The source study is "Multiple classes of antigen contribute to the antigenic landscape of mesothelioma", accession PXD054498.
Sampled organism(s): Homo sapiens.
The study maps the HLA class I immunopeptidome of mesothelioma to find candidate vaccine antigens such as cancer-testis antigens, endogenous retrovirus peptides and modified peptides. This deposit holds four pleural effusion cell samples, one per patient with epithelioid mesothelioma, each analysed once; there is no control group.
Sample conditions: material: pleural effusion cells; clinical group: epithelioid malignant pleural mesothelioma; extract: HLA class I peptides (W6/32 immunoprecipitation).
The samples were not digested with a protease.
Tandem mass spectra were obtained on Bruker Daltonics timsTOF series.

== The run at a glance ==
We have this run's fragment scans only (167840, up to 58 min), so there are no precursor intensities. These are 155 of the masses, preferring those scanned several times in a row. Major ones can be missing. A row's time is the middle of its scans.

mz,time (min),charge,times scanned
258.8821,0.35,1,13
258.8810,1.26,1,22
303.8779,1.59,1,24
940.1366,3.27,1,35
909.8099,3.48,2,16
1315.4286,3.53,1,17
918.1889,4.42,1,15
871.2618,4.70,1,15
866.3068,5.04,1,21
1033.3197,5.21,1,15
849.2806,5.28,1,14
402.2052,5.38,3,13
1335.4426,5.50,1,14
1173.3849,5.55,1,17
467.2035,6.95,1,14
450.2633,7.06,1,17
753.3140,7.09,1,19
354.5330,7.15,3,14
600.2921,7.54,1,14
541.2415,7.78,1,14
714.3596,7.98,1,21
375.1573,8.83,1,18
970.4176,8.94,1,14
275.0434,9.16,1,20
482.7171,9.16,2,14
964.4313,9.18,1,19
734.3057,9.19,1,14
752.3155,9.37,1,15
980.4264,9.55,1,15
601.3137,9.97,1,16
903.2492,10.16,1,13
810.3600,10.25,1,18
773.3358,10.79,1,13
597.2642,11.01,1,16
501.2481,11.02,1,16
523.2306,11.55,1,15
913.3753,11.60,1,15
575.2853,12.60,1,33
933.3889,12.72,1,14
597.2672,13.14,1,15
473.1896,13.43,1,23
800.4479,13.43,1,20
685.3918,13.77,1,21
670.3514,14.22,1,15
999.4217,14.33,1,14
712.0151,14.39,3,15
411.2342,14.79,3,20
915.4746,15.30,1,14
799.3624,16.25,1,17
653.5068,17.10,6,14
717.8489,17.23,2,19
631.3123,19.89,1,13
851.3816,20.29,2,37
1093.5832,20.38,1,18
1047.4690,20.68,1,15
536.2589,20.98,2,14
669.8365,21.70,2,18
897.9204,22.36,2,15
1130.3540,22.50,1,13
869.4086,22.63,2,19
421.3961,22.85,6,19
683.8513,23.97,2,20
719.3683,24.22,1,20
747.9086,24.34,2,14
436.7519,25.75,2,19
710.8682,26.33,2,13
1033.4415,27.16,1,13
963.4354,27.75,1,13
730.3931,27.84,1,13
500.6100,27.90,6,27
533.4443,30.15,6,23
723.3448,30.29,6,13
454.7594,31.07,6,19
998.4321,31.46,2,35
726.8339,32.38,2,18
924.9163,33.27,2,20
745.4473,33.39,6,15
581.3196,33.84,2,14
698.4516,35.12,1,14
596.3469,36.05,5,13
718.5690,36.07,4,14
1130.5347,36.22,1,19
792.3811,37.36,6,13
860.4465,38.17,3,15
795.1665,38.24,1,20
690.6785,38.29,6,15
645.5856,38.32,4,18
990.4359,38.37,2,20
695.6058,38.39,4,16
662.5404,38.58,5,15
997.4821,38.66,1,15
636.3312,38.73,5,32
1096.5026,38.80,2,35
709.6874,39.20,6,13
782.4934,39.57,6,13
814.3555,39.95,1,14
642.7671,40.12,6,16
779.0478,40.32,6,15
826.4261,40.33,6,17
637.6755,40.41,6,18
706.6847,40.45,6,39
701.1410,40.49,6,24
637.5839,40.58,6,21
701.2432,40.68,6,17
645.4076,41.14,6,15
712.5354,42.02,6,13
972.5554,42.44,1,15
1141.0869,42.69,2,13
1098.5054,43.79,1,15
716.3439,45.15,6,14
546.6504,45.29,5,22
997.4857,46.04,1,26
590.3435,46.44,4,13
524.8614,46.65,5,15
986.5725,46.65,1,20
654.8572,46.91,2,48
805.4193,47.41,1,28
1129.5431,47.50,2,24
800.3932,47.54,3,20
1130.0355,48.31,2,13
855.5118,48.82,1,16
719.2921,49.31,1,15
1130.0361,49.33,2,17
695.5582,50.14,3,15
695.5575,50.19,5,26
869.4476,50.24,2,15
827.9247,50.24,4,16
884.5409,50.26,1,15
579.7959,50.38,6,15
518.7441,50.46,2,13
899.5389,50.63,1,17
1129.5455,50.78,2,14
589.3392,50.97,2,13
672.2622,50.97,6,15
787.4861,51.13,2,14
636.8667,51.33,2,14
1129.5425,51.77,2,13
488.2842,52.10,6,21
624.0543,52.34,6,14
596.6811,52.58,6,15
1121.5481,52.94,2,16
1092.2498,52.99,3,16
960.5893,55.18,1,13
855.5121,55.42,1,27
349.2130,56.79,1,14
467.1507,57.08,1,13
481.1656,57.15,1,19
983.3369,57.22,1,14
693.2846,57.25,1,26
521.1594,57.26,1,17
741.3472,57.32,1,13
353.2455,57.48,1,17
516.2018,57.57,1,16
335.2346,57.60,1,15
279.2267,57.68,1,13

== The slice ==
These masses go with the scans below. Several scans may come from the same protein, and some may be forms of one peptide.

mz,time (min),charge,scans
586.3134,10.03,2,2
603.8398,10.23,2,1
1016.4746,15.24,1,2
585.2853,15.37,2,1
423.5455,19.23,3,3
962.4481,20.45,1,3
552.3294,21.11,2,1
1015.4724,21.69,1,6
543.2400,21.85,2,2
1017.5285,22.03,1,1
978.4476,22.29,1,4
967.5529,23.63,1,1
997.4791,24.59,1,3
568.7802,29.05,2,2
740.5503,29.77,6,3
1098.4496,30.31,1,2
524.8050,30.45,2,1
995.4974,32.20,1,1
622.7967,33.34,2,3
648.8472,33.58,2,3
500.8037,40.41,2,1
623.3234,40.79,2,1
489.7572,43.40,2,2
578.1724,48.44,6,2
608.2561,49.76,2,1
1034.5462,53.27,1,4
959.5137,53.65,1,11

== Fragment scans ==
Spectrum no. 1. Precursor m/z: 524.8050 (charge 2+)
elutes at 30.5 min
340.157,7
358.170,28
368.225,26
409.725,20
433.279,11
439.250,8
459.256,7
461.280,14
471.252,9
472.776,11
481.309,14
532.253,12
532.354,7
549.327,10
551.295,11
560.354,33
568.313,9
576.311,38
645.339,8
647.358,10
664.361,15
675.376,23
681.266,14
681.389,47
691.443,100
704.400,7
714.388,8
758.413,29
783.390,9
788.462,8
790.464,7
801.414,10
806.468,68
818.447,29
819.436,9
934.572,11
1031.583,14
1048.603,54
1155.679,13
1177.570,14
Fragment matches: 368.23 = y3, 481.31 = y4, 691.44 = y6, 806.47 = y7, 934.57 = y8, 358.17 = b3, 568.31 = b5, 681.39 = b6, 818.45 = b7, 409.73 = b7(2+), 459.26 = b8(2+), 788.46 = y7-H2O, 340.16 = b3-H2O, 664.36 = b6-NH3, 801.41 = b7-NH3, 1048.60 = precursor, 439.25 = int(DPIL), 461.28 = int(PILH), 560.35 = int(PILHV)
Leading candidate: NKDPILHVL
Est. probability: 99%
From: Methyltransferase-like 26 (METTL26, Q96S19)

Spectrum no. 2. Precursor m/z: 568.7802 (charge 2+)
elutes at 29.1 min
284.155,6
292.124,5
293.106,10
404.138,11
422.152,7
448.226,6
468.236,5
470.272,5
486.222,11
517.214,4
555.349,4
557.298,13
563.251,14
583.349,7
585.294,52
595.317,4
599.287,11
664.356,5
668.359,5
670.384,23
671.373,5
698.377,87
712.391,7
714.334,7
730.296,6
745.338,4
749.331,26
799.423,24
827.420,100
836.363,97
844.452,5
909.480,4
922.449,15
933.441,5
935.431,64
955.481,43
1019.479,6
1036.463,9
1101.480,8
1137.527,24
Fragment matches: 922.45 = y7, 486.22 = b4, 585.29 = b5, 698.38 = b6, 827.42 = b7, 955.48 = b8, 292.12 = y2-H2O, 293.11 = y2-NH3, 422.15 = y3-NH3, 749.33 = y6-NH3, 557.30 = a5, 670.38 = a6, 799.42 = a7, 470.27 = int(VRDV)
Leading candidate: DVRDVIEQY
Est. probability: 99%
From: Potassium voltage-gated channel subfamily KQT member 1 (KCNQ1, P51787)

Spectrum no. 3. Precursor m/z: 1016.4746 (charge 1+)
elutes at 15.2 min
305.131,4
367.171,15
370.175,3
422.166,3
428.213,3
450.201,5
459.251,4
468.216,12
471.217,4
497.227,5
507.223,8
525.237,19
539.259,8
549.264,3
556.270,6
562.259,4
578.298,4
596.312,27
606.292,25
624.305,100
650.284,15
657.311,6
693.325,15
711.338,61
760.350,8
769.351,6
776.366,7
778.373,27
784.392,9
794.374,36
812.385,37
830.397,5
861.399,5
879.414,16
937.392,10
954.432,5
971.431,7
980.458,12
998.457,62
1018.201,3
Fragment matches: 549.26 = y5, 778.37 = y7, 879.41 = y8, 367.17 = b3, 468.22 = b4, 525.24 = b5, 624.31 = b6, 711.34 = b7, 812.39 = b8, 760.35 = y7-H2O, 861.40 = y8-H2O, 450.20 = b4-H2O, 507.22 = b5-H2O, 606.29 = b6-H2O, 693.33 = b7-H2O, 794.37 = b8-H2O, 596.31 = a6, 784.39 = a8, 998.46 = precursor-H2O
Leading candidate: HTQTGVSTW
Est. probability: 99%
From: E3 ubiquitin-protein ligase SMURF1 (SMURF1, Q9HCE7) (or a close relative)

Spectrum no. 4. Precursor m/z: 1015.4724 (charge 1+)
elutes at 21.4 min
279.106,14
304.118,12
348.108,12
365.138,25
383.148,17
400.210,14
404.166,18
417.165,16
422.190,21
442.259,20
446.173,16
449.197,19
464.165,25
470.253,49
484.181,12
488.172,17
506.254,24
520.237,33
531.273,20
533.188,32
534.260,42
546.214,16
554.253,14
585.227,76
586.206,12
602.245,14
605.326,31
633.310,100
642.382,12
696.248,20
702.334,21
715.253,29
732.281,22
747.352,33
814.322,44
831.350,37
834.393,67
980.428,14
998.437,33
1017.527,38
Fragment matches: 383.15 = y3, 546.21 = y4, 732.28 = y6, 831.35 = y7, 470.25 = b5, 633.31 = b6, 747.35 = b7, 834.39 = b8, 365.14 = y3-H2O, 585.23 = y5-H2O, 586.21 = y5-NH3, 715.25 = y6-NH3, 814.32 = y7-NH3, 442.26 = a5, 605.33 = a6, 998.44 = precursor-NH3, 449.20 = int(VEGY), 464.17 = int(EGYN)
Leading candidate: AIVEGYNSY
Est. probability: 99%
From: DNA-(apurinic or apyrimidinic site) endonuclease 2 (APEX2, Q9UBZ4)

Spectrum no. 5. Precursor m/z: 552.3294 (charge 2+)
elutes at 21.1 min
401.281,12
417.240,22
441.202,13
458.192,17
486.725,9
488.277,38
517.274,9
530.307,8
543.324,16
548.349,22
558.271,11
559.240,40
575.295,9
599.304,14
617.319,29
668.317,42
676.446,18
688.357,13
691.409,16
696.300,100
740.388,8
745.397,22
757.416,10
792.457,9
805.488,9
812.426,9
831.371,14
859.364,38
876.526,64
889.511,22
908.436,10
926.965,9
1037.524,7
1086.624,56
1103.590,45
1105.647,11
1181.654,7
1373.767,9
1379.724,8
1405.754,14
Fragment matches: 401.28 = y3, 548.35 = y4, 676.45 = y5, 805.49 = y6, 876.53 = y7, 543.32 = precursor-H2O(2+)
Leading candidate: QVAEKFILR
Est. probability: 99%
From: E3 SUMO-protein ligase ZNF451 (ZNF451, Q9Y4E5)

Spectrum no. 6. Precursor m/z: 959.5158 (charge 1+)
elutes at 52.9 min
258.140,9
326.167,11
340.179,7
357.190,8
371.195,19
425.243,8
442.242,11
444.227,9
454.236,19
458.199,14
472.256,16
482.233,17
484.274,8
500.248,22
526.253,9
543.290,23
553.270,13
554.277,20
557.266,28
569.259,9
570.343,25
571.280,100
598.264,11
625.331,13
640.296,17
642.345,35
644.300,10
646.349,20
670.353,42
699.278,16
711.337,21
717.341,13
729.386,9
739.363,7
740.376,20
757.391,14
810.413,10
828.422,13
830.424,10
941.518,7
Fragment matches: 646.35 = y6, 500.25 = b4, 571.28 = b5, 670.35 = b6, 757.39 = b7, 828.42 = b8, 482.23 = b4-H2O, 553.27 = b5-H2O, 739.36 = b7-H2O, 810.41 = b8-H2O, 472.26 = a4, 543.29 = a5, 729.39 = a7, 941.52 = precursor-H2O, 258.14 = int(AVS), 357.19 = int(WAV), 442.24 = int(AIWA), 444.23 = int(WAVS)
Leading candidate: EAIWAVSAL
Est. probability: 95%
From: Adenylate kinase 7 (AK7, Q96M32)

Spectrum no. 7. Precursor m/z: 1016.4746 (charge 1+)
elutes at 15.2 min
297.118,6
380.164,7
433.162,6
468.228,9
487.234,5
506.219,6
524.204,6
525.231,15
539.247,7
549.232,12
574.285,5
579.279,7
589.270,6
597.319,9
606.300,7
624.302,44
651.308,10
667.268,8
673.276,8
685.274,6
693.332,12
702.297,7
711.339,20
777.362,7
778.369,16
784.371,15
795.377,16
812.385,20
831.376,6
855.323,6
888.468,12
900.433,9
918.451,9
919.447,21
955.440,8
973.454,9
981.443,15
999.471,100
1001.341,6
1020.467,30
Same precursor as scan 3 and at about the same time. The peaks in common include scan 3's b4, b5, b6, b7, b8 and y7.
Fragment matches: 778.37 = y7, 468.23 = b4, 525.23 = b5, 624.30 = b6, 711.34 = b7, 812.39 = b8, 606.30 = b6-H2O, 693.33 = b7-H2O, 795.38 = b8-NH3, 999.47 = precursor-NH3
Leading candidate: HTQTGVSTW
Est. probability: 99%
From: E3 ubiquitin-protein ligase SMURF1 (SMURF1, Q9HCE7) (or a close relative)

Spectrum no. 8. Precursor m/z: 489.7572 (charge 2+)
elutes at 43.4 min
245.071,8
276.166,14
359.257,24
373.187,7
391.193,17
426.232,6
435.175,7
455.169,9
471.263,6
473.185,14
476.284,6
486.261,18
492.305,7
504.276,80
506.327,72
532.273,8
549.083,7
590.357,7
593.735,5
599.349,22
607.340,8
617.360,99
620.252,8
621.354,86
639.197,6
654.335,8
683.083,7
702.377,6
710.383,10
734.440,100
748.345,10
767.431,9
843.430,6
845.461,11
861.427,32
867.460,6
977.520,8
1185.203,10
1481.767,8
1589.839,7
Fragment matches: 359.26 = y3, 506.33 = y4, 621.35 = y5, 734.44 = y6, 245.07 = b2, 473.19 = b4, 620.25 = b5, 748.35 = b6, 861.43 = b7, 845.46 = y7-H2O, 455.17 = b4-H2O, 843.43 = b7-H2O, 276.17 = int(FK), 391.19 = int(DFK), 504.28 = int(LDFK)
Leading candidate: DELDFKLV
Est. probability: 99%
From: Nuclear factor of activated T-cells, cytoplasmic 3 (NFATC3, Q12968)

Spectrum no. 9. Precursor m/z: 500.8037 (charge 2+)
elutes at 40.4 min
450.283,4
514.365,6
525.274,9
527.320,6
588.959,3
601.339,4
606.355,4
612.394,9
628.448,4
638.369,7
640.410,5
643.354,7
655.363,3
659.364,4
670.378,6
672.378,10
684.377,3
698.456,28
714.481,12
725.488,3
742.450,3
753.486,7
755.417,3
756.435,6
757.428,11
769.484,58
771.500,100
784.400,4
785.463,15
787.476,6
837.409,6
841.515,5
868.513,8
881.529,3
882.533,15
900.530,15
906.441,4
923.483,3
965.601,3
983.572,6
Fragment matches: 514.37 = y4, 714.48 = y6, 771.50 = y7, 450.28 = y8(2+), 643.35 = b6, 756.44 = b7, 753.49 = y7-H2O, 882.53 = y8-NH3
Leading candidate: TQGSLRLIL
Est. probability: 98%
From: Ran-binding protein 3 (RANBP3, Q9H6Z4)
Probable second peptide in the scan: VMAPRTVLL (2+, m/z 500.30): 698.46 = y6, 755.42 = b7, 769.48 = y7, 900.53 = y8

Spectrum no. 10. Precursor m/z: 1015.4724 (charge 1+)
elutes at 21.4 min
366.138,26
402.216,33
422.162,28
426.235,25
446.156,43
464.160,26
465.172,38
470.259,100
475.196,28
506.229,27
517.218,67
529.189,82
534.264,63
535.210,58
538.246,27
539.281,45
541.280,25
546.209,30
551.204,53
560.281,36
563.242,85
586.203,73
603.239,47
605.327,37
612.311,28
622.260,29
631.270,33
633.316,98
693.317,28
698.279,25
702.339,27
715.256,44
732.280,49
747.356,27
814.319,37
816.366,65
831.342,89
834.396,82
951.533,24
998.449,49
Same precursor as scan 4 and at about the same time. Shared peaks include that scan's b5, b6, b7, b8, y4, y6 and y7.
Fragment matches: 546.21 = y4, 603.24 = y5, 732.28 = y6, 831.34 = y7, 470.26 = b5, 633.32 = b6, 747.36 = b7, 834.40 = b8, 529.19 = y4-NH3, 586.20 = y5-NH3, 715.26 = y6-NH3, 814.32 = y7-NH3, 816.37 = b8-H2O, 605.33 = a6, 998.45 = precursor-NH3, 422.16 = int(GYNS)
Leading candidate: AIVEGYNSY
Est. probability: 95%
From: DNA-(apurinic or apyrimidinic site) endonuclease 2 (APEX2, Q9UBZ4)

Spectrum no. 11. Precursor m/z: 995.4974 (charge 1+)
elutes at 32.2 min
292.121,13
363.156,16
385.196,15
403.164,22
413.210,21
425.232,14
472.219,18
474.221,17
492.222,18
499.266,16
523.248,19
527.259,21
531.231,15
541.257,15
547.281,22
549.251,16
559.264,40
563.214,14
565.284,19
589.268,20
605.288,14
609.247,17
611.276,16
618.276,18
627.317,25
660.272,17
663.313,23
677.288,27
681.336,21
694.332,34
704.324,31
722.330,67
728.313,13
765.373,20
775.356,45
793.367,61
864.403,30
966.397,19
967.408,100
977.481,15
Fragment matches: 565.28 = y5, 694.33 = y6, 559.26 = b5, 722.33 = b6, 793.37 = b7, 864.40 = b8, 541.26 = b5-H2O, 704.32 = b6-H2O, 775.36 = b7-H2O, 765.37 = a7, 977.48 = precursor-H2O, 292.12 = int(QY)
Leading candidate: STIEQYAAL
Est. probability: 99%
From: Potassium voltage-gated channel subfamily KQT member 1 (KCNQ1, P51787)

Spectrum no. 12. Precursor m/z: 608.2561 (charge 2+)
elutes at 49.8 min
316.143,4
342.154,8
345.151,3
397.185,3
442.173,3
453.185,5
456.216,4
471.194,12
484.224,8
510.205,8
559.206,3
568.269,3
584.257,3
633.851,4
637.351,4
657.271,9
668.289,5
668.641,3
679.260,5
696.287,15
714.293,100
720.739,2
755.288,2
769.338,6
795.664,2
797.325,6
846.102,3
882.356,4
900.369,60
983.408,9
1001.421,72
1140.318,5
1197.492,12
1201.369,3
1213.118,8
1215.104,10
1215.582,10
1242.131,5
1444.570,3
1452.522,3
Fragment matches: 342.15 = y2, 471.19 = y3, 657.27 = y4, 714.29 = y5, 900.37 = y6, 1001.42 = y7, 453.19 = y3-H2O, 696.29 = y5-H2O, 882.36 = y6-H2O, 983.41 = y7-H2O, 345.15 = int(TWG), 510.21 = int(GWEH)
Leading candidate: DVTWGWEHW
Est. probability: 99%
From: Methyltransferase-like 26 (METTL26, Q96S19)

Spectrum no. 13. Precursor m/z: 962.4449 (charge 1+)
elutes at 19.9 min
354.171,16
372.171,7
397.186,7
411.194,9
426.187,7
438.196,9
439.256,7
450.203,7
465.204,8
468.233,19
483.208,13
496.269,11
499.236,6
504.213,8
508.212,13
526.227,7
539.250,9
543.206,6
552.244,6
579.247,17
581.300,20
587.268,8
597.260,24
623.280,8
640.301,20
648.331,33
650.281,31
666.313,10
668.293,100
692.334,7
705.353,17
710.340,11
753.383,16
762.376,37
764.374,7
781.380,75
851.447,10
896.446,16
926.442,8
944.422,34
Fragment matches: 648.33 = y7, 705.35 = y8, 762.38 = y9, 597.26 = b8, 668.29 = b9, 781.38 = b10, 465.20 = b6-H2O, 579.25 = b8-H2O, 650.28 = b9-H2O, 640.30 = a9, 753.38 = a10, 354.17 = int(PAGGA)
Leading candidate: AEGGPAGGALY
Est. probability: 99%
From: Potassium voltage-gated channel subfamily KQT member 1 (KCNQ1, P51787)

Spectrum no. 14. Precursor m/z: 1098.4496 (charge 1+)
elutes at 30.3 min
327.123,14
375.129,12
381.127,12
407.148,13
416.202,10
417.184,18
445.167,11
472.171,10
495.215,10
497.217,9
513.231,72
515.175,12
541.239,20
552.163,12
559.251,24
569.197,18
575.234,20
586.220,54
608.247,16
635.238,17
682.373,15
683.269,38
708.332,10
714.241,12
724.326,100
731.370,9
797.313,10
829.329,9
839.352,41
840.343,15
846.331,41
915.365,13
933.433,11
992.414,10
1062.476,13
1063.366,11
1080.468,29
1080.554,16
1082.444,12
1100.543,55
Fragment matches: 513.23 = y4, 724.33 = y6, 839.35 = y7, 375.13 = b3, 472.17 = b4, 586.22 = b5, 683.27 = b6, 846.33 = b7, 495.22 = y4-H2O, 569.20 = b5-NH3, 829.33 = b7-NH3, 915.37 = b8-H2O, 1080.47 = precursor-H2O, 327.12 = int(DPN), 559.25 = int(PNPYS), 840.34 = y7 M+1
Leading candidate: MQDPNPYSF
Est. probability: 99%
From: Serine/threonine-protein kinase A-Raf (ARAF, P10398)

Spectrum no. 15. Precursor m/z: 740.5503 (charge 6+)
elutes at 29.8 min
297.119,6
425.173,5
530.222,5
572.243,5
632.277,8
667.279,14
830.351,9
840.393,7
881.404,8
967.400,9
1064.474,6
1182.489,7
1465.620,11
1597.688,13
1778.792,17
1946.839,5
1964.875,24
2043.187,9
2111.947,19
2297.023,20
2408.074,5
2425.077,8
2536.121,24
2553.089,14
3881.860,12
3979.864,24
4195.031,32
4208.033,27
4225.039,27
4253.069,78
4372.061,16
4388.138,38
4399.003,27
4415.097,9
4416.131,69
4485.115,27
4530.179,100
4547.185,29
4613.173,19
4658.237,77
Fragment matches: no ion series assigned
Leading candidate: no reliable match

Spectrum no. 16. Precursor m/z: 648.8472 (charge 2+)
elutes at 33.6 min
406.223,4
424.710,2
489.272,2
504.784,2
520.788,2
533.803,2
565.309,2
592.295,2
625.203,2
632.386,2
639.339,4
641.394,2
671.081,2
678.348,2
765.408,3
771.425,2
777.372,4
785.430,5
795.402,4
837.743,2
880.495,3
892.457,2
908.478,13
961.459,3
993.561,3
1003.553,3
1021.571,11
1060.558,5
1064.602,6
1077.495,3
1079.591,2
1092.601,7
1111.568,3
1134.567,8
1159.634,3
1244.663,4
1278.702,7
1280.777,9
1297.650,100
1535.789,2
Fragment matches: 1060.56 = y9, 1159.63 = y10, 565.31 = b5, 795.40 = b7, 908.48 = b8, 1021.57 = b9, 1092.60 = b10, 777.37 = b7-H2O, 1003.55 = b9-H2O, 880.50 = a8, 993.56 = a9, 1064.60 = a10
Leading candidate: HVAEKETLLAW
Est. probability: 99%
From: Vacuolar fusion protein MON1 homolog B (MON1B, Q7L1V2)

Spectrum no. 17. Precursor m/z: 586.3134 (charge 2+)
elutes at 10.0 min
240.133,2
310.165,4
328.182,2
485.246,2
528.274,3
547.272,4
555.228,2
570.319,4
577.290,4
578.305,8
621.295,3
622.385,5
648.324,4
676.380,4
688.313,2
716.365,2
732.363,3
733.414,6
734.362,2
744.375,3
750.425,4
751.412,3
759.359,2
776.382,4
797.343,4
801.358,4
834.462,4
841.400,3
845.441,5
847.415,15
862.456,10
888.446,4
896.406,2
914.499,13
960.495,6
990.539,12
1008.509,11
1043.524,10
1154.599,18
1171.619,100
Fragment matches: 310.17 = y2, 622.39 = y5, 751.41 = y6, 914.50 = y7, 1043.52 = y8, 862.46 = b7, 990.54 = b8, 733.41 = y6-H2O, 240.13 = b2-H2O, 732.36 = b6-NH3, 845.44 = b7-NH3, 834.46 = a7, 577.29 = precursor-H2O(2+), 1171.62 = precursor
Leading candidate: KEYEKALKY
Est. probability: 99%
From: Mitochondrial fission 1 protein (FIS1, Q9Y3D6)

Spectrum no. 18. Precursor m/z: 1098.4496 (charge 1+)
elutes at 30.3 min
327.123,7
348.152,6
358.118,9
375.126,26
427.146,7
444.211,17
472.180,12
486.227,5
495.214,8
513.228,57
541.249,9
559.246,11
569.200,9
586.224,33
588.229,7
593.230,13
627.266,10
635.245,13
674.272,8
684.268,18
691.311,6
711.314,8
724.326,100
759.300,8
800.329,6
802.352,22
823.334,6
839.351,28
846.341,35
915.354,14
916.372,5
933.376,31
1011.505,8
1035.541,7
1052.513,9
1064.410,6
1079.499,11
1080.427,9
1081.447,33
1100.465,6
Same precursor as scan 14 and at about the same time. Recurring here: scan 14's b3, b4, b5, b7, y4, y6 and y7.
Fragment matches: 513.23 = y4, 627.27 = y5, 724.33 = y6, 839.35 = y7, 375.13 = b3, 472.18 = b4, 586.22 = b5, 846.34 = b7, 933.38 = b8, 495.21 = y4-H2O, 569.20 = b5-NH3, 915.35 = b8-H2O, 1080.43 = precursor-H2O, 1081.45 = precursor-NH3, 327.12 = int(DPN), 348.15 = int(PYS), 559.25 = int(PNPYS), 916.37 = b8-H2O M+1
Leading candidate: MQDPNPYSF
Est. probability: 99%
From: Serine/threonine-protein kinase A-Raf (ARAF, P10398)

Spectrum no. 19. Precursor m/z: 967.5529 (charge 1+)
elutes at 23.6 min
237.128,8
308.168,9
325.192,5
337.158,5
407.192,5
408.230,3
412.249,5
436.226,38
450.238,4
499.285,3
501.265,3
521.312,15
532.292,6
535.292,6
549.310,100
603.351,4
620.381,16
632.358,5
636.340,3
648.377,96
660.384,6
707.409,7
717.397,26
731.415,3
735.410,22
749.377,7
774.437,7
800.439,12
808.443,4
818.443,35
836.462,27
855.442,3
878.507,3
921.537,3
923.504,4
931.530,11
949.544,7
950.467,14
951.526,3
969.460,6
Fragment matches: 660.38 = y6, 731.42 = y7, 237.13 = b2, 308.17 = b3, 436.23 = b4, 549.31 = b5, 648.38 = b6, 735.41 = b7, 836.46 = b8, 532.29 = b5-NH3, 717.40 = b7-H2O, 818.44 = b8-H2O, 408.23 = a4, 521.31 = a5, 620.38 = a6, 707.41 = a7, 949.54 = precursor-H2O, 337.16 = int(HAQ), 412.25 = int(AQIV), 450.24 = int(HAQI)
Leading candidate: VHAQIVSTL
Est. probability: 99%
From: Vacuolar fusion protein MON1 homolog B (MON1B, Q7L1V2)

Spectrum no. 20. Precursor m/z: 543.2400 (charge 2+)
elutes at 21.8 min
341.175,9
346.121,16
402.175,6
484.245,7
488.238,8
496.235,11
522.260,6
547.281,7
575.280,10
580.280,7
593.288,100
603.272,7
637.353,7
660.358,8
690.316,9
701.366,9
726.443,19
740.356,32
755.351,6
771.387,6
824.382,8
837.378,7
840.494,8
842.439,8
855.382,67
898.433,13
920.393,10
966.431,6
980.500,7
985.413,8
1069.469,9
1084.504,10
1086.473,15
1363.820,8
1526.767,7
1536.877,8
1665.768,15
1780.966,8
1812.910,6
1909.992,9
Fragment matches: 496.24 = y4, 593.29 = y5, 740.36 = y6, 855.38 = y7, 346.12 = b3, 920.39 = b8, 575.28 = y5-H2O, 837.38 = y7-H2O, 341.18 = int(PKD)
Leading candidate: TEDFPKDSF
Est. probability: 99%
From: Nucleosome assembly protein 1-like 2 (NAP1L2, Q9ULW6)

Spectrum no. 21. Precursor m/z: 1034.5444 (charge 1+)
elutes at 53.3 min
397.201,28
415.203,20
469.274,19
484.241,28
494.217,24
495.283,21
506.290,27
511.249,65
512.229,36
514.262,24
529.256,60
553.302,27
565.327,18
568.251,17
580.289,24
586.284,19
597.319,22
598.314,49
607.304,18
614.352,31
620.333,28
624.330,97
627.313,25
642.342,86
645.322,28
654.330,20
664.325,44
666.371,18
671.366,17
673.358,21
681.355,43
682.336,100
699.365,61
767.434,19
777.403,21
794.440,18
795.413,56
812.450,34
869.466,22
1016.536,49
Fragment matches: 506.29 = y5, 620.33 = y6, 415.20 = b4, 529.26 = b5, 642.34 = b6, 699.37 = b7, 812.45 = b8, 869.47 = b9, 511.25 = b5-H2O, 512.23 = b5-NH3, 624.33 = b6-H2O, 681.36 = b7-H2O, 682.34 = b7-NH3, 794.44 = b8-H2O, 795.41 = b8-NH3, 614.35 = a6, 671.37 = a7, 1016.54 = precursor-H2O
Leading candidate: ETIANLGLGF
Est. probability: 98%
From: Ras and Rab interactor 3 (RIN3, Q8TB24)

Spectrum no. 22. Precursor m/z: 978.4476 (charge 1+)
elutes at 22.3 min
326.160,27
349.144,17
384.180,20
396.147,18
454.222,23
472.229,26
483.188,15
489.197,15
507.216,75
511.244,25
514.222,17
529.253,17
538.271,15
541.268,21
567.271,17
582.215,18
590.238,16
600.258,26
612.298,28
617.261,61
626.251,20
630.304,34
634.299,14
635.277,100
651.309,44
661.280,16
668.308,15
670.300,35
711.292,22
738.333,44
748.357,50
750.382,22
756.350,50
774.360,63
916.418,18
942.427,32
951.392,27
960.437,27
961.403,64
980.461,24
Fragment matches: 349.14 = y3, 507.22 = y5, 635.28 = y6, 748.36 = y7, 472.23 = b4, 529.25 = b5, 630.30 = b6, 774.36 = b8, 489.20 = y5-H2O, 617.26 = y6-H2O, 454.22 = b4-H2O, 511.24 = b5-H2O, 612.30 = b6-H2O, 670.30 = b7-NH3, 756.35 = b8-H2O, 960.44 = precursor-H2O, 961.40 = precursor-NH3
Leading candidate: ETIQGTGSW
Est. probability: 99%
From: Sentrin-specific protease 3 (SENP3, Q9H4L4)

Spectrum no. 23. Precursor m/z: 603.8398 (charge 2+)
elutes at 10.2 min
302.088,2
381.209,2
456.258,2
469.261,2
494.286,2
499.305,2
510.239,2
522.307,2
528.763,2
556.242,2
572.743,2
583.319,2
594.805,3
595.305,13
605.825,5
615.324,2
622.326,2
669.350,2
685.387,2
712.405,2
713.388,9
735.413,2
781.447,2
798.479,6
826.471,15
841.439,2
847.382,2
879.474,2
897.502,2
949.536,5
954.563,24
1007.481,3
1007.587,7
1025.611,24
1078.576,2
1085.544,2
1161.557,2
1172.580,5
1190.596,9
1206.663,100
Fragment matches: 381.21 = y3, 494.29 = y4, 949.54 = y8, 1078.58 = y9, 713.39 = b6, 826.47 = b7, 954.56 = b8, 1025.61 = b9, 1007.59 = b9-H2O, 685.39 = a6, 798.48 = a7, 1206.66 = precursor, 456.26 = int(ERAV)
Leading candidate: KEERAVIKAY
Est. probability: 99%
From: U11/U12 small nuclear ribonucleoprotein 35 kDa protein (SNRNP35, Q16560)

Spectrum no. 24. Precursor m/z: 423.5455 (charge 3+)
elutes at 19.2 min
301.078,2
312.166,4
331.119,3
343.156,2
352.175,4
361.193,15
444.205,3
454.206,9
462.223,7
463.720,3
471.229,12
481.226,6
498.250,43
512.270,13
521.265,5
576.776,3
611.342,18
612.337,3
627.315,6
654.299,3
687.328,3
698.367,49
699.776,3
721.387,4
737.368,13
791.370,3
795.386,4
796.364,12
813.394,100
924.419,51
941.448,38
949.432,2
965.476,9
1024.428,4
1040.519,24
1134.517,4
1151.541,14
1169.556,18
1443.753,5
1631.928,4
Fragment matches: 361.19 = y2, 498.25 = y3, 611.34 = y4, 698.37 = y5, 813.39 = y6, 941.45 = y7, 471.23 = y7(2+), 1040.52 = y8, 1169.56 = y9, 481.23 = y3-NH3, 795.39 = y6-H2O, 796.36 = y6-NH3, 924.42 = y7-NH3, 462.22 = y7-H2O(2+), 1151.54 = y9-H2O, 576.78 = y9-NH3(2+), 331.12 = int(QDS), 343.16 = int(VQD), 444.21 = int(QDSI), 612.34 = y4 M+1
Leading candidate: VEVQDSIHRW
Est. probability: 99%
From: Ras and Rab interactor 3 (RIN3, Q8TB24)

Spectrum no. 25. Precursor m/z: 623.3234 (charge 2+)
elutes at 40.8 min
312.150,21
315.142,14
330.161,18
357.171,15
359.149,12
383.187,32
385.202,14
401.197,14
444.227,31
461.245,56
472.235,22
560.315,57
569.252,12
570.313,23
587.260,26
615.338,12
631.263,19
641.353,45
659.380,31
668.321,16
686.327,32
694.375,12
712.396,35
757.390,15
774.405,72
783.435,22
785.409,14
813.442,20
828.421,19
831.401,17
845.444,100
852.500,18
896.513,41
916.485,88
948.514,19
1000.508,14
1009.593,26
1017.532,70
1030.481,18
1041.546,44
Fragment matches: 461.25 = y3, 560.32 = y4, 659.38 = y5, 774.41 = y6, 845.44 = y7, 916.49 = y8, 1017.53 = y9, 330.16 = b3, 401.20 = b4, 472.24 = b5, 587.26 = b6, 686.33 = b7, 1041.55 = b10, 315.14 = y2-H2O, 828.42 = y7-NH3, 1000.51 = y9-NH3, 312.15 = b3-H2O, 383.19 = b4-H2O, 569.25 = b6-H2O, 668.32 = b7-H2O, 357.17 = int(AADV), 359.15 = int(TAAD), 385.20 = int(ADVV)
Leading candidate: DLTAADVVKQW
Est. probability: 99%
From: RalA-binding protein 1 (RALBP1, Q15311)

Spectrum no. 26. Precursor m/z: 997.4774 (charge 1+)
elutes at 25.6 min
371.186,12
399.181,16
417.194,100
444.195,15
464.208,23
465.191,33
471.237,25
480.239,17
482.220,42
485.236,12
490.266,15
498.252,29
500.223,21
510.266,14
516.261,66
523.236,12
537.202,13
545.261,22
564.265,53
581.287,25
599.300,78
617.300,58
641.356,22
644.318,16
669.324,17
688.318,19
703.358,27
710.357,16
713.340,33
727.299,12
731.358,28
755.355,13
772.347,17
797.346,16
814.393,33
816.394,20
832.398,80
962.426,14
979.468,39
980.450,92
Fragment matches: 482.22 = y4, 581.29 = y5, 417.19 = b4, 516.26 = b5, 832.40 = b8, 464.21 = y4-H2O, 465.19 = y4-NH3, 564.27 = y5-NH3, 399.18 = b4-H2O, 498.25 = b5-H2O, 599.30 = b6-H2O, 713.34 = b7-H2O, 814.39 = b8-H2O, 979.47 = precursor-H2O, 980.45 = precursor-NH3
Leading candidate: STVEVTNTF
Est. probability: 99%
From: PHD finger protein 20 (PHF20, Q9BVI0)

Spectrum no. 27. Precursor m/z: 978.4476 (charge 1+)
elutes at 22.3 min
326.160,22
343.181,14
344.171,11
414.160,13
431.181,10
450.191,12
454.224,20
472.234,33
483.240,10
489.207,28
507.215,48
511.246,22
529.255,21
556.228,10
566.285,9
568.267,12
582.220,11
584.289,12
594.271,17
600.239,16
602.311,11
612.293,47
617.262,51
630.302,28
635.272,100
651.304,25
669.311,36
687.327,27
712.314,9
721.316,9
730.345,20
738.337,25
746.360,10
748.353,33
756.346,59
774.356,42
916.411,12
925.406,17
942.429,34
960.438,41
Same precursor as scan 22 and at about the same time. The peaks in common include that scan's b4, b5, b6, b8, y5, y6 and y7.
Fragment matches: 450.19 = y4, 507.22 = y5, 635.27 = y6, 748.35 = y7, 472.23 = b4, 529.26 = b5, 630.30 = b6, 687.33 = b7, 774.36 = b8, 489.21 = y5-H2O, 617.26 = y6-H2O, 730.35 = y7-H2O, 454.22 = b4-H2O, 511.25 = b5-H2O, 612.29 = b6-H2O, 669.31 = b7-H2O, 756.35 = b8-H2O, 602.31 = a6, 746.36 = a8, 960.44 = precursor-H2O
Leading candidate: ETIQGTGSW
Est. probability: 99%
From: Sentrin-specific protease 3 (SENP3, Q9H4L4)

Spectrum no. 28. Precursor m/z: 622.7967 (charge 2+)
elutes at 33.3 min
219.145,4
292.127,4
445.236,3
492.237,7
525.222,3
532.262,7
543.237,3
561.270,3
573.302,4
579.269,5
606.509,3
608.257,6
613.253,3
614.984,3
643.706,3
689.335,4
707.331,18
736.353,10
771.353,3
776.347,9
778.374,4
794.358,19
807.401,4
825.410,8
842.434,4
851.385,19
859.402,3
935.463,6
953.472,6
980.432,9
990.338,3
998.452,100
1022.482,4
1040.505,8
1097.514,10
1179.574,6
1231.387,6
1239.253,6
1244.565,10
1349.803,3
Fragment matches: 292.13 = y2, 608.26 = y5, 736.35 = y6, 851.39 = y7, 998.45 = y8, 1097.51 = y9, 825.41 = b7, 953.47 = b8, 1040.51 = b9, 980.43 = y8-H2O, 807.40 = b7-H2O, 935.46 = b8-H2O, 1022.48 = b9-H2O, 219.15 = a2, 445.24 = int(KTSQ), 492.24 = int(FDKT)
Leading candidate: FVFDKTSQSW
Est. probability: 99%
From: Ran-binding protein 3 (RANBP3, Q9H6Z4)

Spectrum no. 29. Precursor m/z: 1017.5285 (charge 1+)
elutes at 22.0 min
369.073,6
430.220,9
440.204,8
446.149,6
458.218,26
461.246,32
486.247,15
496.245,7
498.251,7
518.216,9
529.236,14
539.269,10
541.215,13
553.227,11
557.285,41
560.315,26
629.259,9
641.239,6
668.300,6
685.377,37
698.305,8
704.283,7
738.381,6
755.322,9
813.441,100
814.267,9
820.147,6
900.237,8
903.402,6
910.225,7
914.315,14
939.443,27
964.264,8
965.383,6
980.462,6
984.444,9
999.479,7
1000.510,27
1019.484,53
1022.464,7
Relative to scan 25, this peptide measures about 228.11 Da lighter. Recurring here: scan 25's y3 and y4. Shifted by that mass: scan 25's b7 to 458.22 (b5 here), b10 to 813.44 (b8 here).
Fragment matches: 461.25 = y3, 560.32 = y4, 458.22 = b5, 557.29 = b6, 685.38 = b7, 813.44 = b8, 440.20 = b5-H2O, 539.27 = b6-H2O, 430.22 = a5, 1000.51 = precursor-NH3
Leading candidate: TAADVVKQW
Est. probability: 99%
From: RalA-binding protein 1 (RALBP1, Q15311)

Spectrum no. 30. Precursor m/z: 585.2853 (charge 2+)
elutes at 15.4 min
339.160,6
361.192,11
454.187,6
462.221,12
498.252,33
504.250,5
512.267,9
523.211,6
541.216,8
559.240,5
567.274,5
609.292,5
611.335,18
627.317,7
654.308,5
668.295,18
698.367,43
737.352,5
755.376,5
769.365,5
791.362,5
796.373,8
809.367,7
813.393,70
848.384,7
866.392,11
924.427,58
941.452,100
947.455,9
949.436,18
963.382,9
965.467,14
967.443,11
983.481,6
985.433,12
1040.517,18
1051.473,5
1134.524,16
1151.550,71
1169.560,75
Against scan 24, the neutral mass is about 99.06 Da lighter. The peaks in common include that scan's y2, y3, y4, y5, y6, y7 and y8.
Fragment matches: 361.19 = y2, 498.25 = y3, 611.34 = y4, 698.37 = y5, 813.39 = y6, 941.45 = y7, 1040.52 = y8, 809.37 = b7, 965.47 = b8, 796.37 = y6-NH3, 924.43 = y7-NH3, 462.22 = y7-H2O(2+), 339.16 = b3-H2O, 454.19 = b4-H2O, 541.22 = b5-H2O, 654.31 = b6-H2O, 791.36 = b7-H2O, 947.46 = b8-H2O, 1169.56 = precursor
Leading candidate: EVQDSIHRW
Est. probability: 99%
From: Ras and Rab interactor 3 (RIN3, Q8TB24)
Probable second peptide in the scan: SVSEHQPTTW (2+, m/z 586.27): 668.30 = b6, 769.37 = y6, 866.39 = b8, 967.44 = b9, 985.43 = y8

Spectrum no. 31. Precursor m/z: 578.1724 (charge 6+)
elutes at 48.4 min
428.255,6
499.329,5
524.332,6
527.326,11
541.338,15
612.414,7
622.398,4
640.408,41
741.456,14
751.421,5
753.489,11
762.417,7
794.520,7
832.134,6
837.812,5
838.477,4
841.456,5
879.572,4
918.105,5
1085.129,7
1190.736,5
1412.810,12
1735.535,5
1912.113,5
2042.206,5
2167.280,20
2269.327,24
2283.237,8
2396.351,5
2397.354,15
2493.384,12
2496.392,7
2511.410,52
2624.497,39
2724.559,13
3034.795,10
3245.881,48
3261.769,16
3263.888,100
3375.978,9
Fragment matches: no ion series assigned
Leading candidate: unknown

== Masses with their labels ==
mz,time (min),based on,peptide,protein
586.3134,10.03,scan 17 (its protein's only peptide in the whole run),KEYEKALKY,FIS1 (rests on one peptide)
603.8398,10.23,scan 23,KEERAVIKAY,SNRNP35
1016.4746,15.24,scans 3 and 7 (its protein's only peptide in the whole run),HTQTGVSTW,SMURF1 (or a close relative) (rests on one peptide)
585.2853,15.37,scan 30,EVQDSIHRW,RIN3
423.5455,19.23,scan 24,VEVQDSIHRW,RIN3
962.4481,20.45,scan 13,AEGGPAGGALY,KCNQ1
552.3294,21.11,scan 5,QVAEKFILR,ZNF451
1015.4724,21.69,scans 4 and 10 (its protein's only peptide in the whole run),AIVEGYNSY,APEX2 (rests on one peptide)
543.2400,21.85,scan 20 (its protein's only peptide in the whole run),TEDFPKDSF,NAP1L2 (rests on one peptide)
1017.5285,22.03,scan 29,TAADVVKQW,RALBP1
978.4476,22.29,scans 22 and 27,ETIQGTGSW,SENP3
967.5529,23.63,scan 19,VHAQIVSTL,MON1B
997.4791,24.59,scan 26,STVEVTNTF,PHF20
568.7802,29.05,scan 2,DVRDVIEQY,KCNQ1
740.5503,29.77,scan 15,not assigned,-
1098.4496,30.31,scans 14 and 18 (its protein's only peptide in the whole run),MQDPNPYSF,ARAF (rests on one peptide)
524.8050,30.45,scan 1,NKDPILHVL,METTL26
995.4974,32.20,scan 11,STIEQYAAL,KCNQ1
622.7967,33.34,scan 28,FVFDKTSQSW,RANBP3
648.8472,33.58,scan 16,HVAEKETLLAW,MON1B
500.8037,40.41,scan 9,TQGSLRLIL,RANBP3
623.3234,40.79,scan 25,DLTAADVVKQW,RALBP1
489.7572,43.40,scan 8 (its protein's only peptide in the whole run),DELDFKLV,NFATC3 (rests on one peptide)
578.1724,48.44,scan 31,not assigned,-
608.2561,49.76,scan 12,DVTWGWEHW,METTL26
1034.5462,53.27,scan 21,ETIANLGLGF,RIN3
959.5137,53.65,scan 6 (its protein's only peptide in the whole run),EAIWAVSAL,AK7 (rests on one peptide)

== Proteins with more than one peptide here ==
- Scans 1 and 12: 2 peptides of Methyltransferase-like 26 (METTL26, Q96S19). These scans cover residues 10-18 and 86-94 of its 204 residues.
- Scans 2, 11 and 13: 3 peptides of Potassium voltage-gated channel subfamily KQT member 1 (KCNQ1, P51787). These scans cover residues 41-51, 143-151 and 537-545 of its 676 residues.
- Scans 9 and 28: 2 peptides of Ran-binding protein 3 (RANBP3, Q9H6Z4). These scans cover residues 409-418 and 447-455 of its 567 residues.
- Scans 16 and 19: 2 peptides of Vacuolar fusion protein MON1 homolog B (MON1B, Q7L1V2). These scans cover residues 193-201 and 471-481 of its 547 residues.
- Scans 21, 24 and 30: 3 peptides of Ras and Rab interactor 3 (RIN3, Q8TB24). These scans cover residues 170-179 and 851-860 of its 985 residues.
- Scans 25 and 29: 2 peptides of RalA-binding protein 1 (RALBP1, Q15311). These scans cover residues 153-163 of its 655 residues.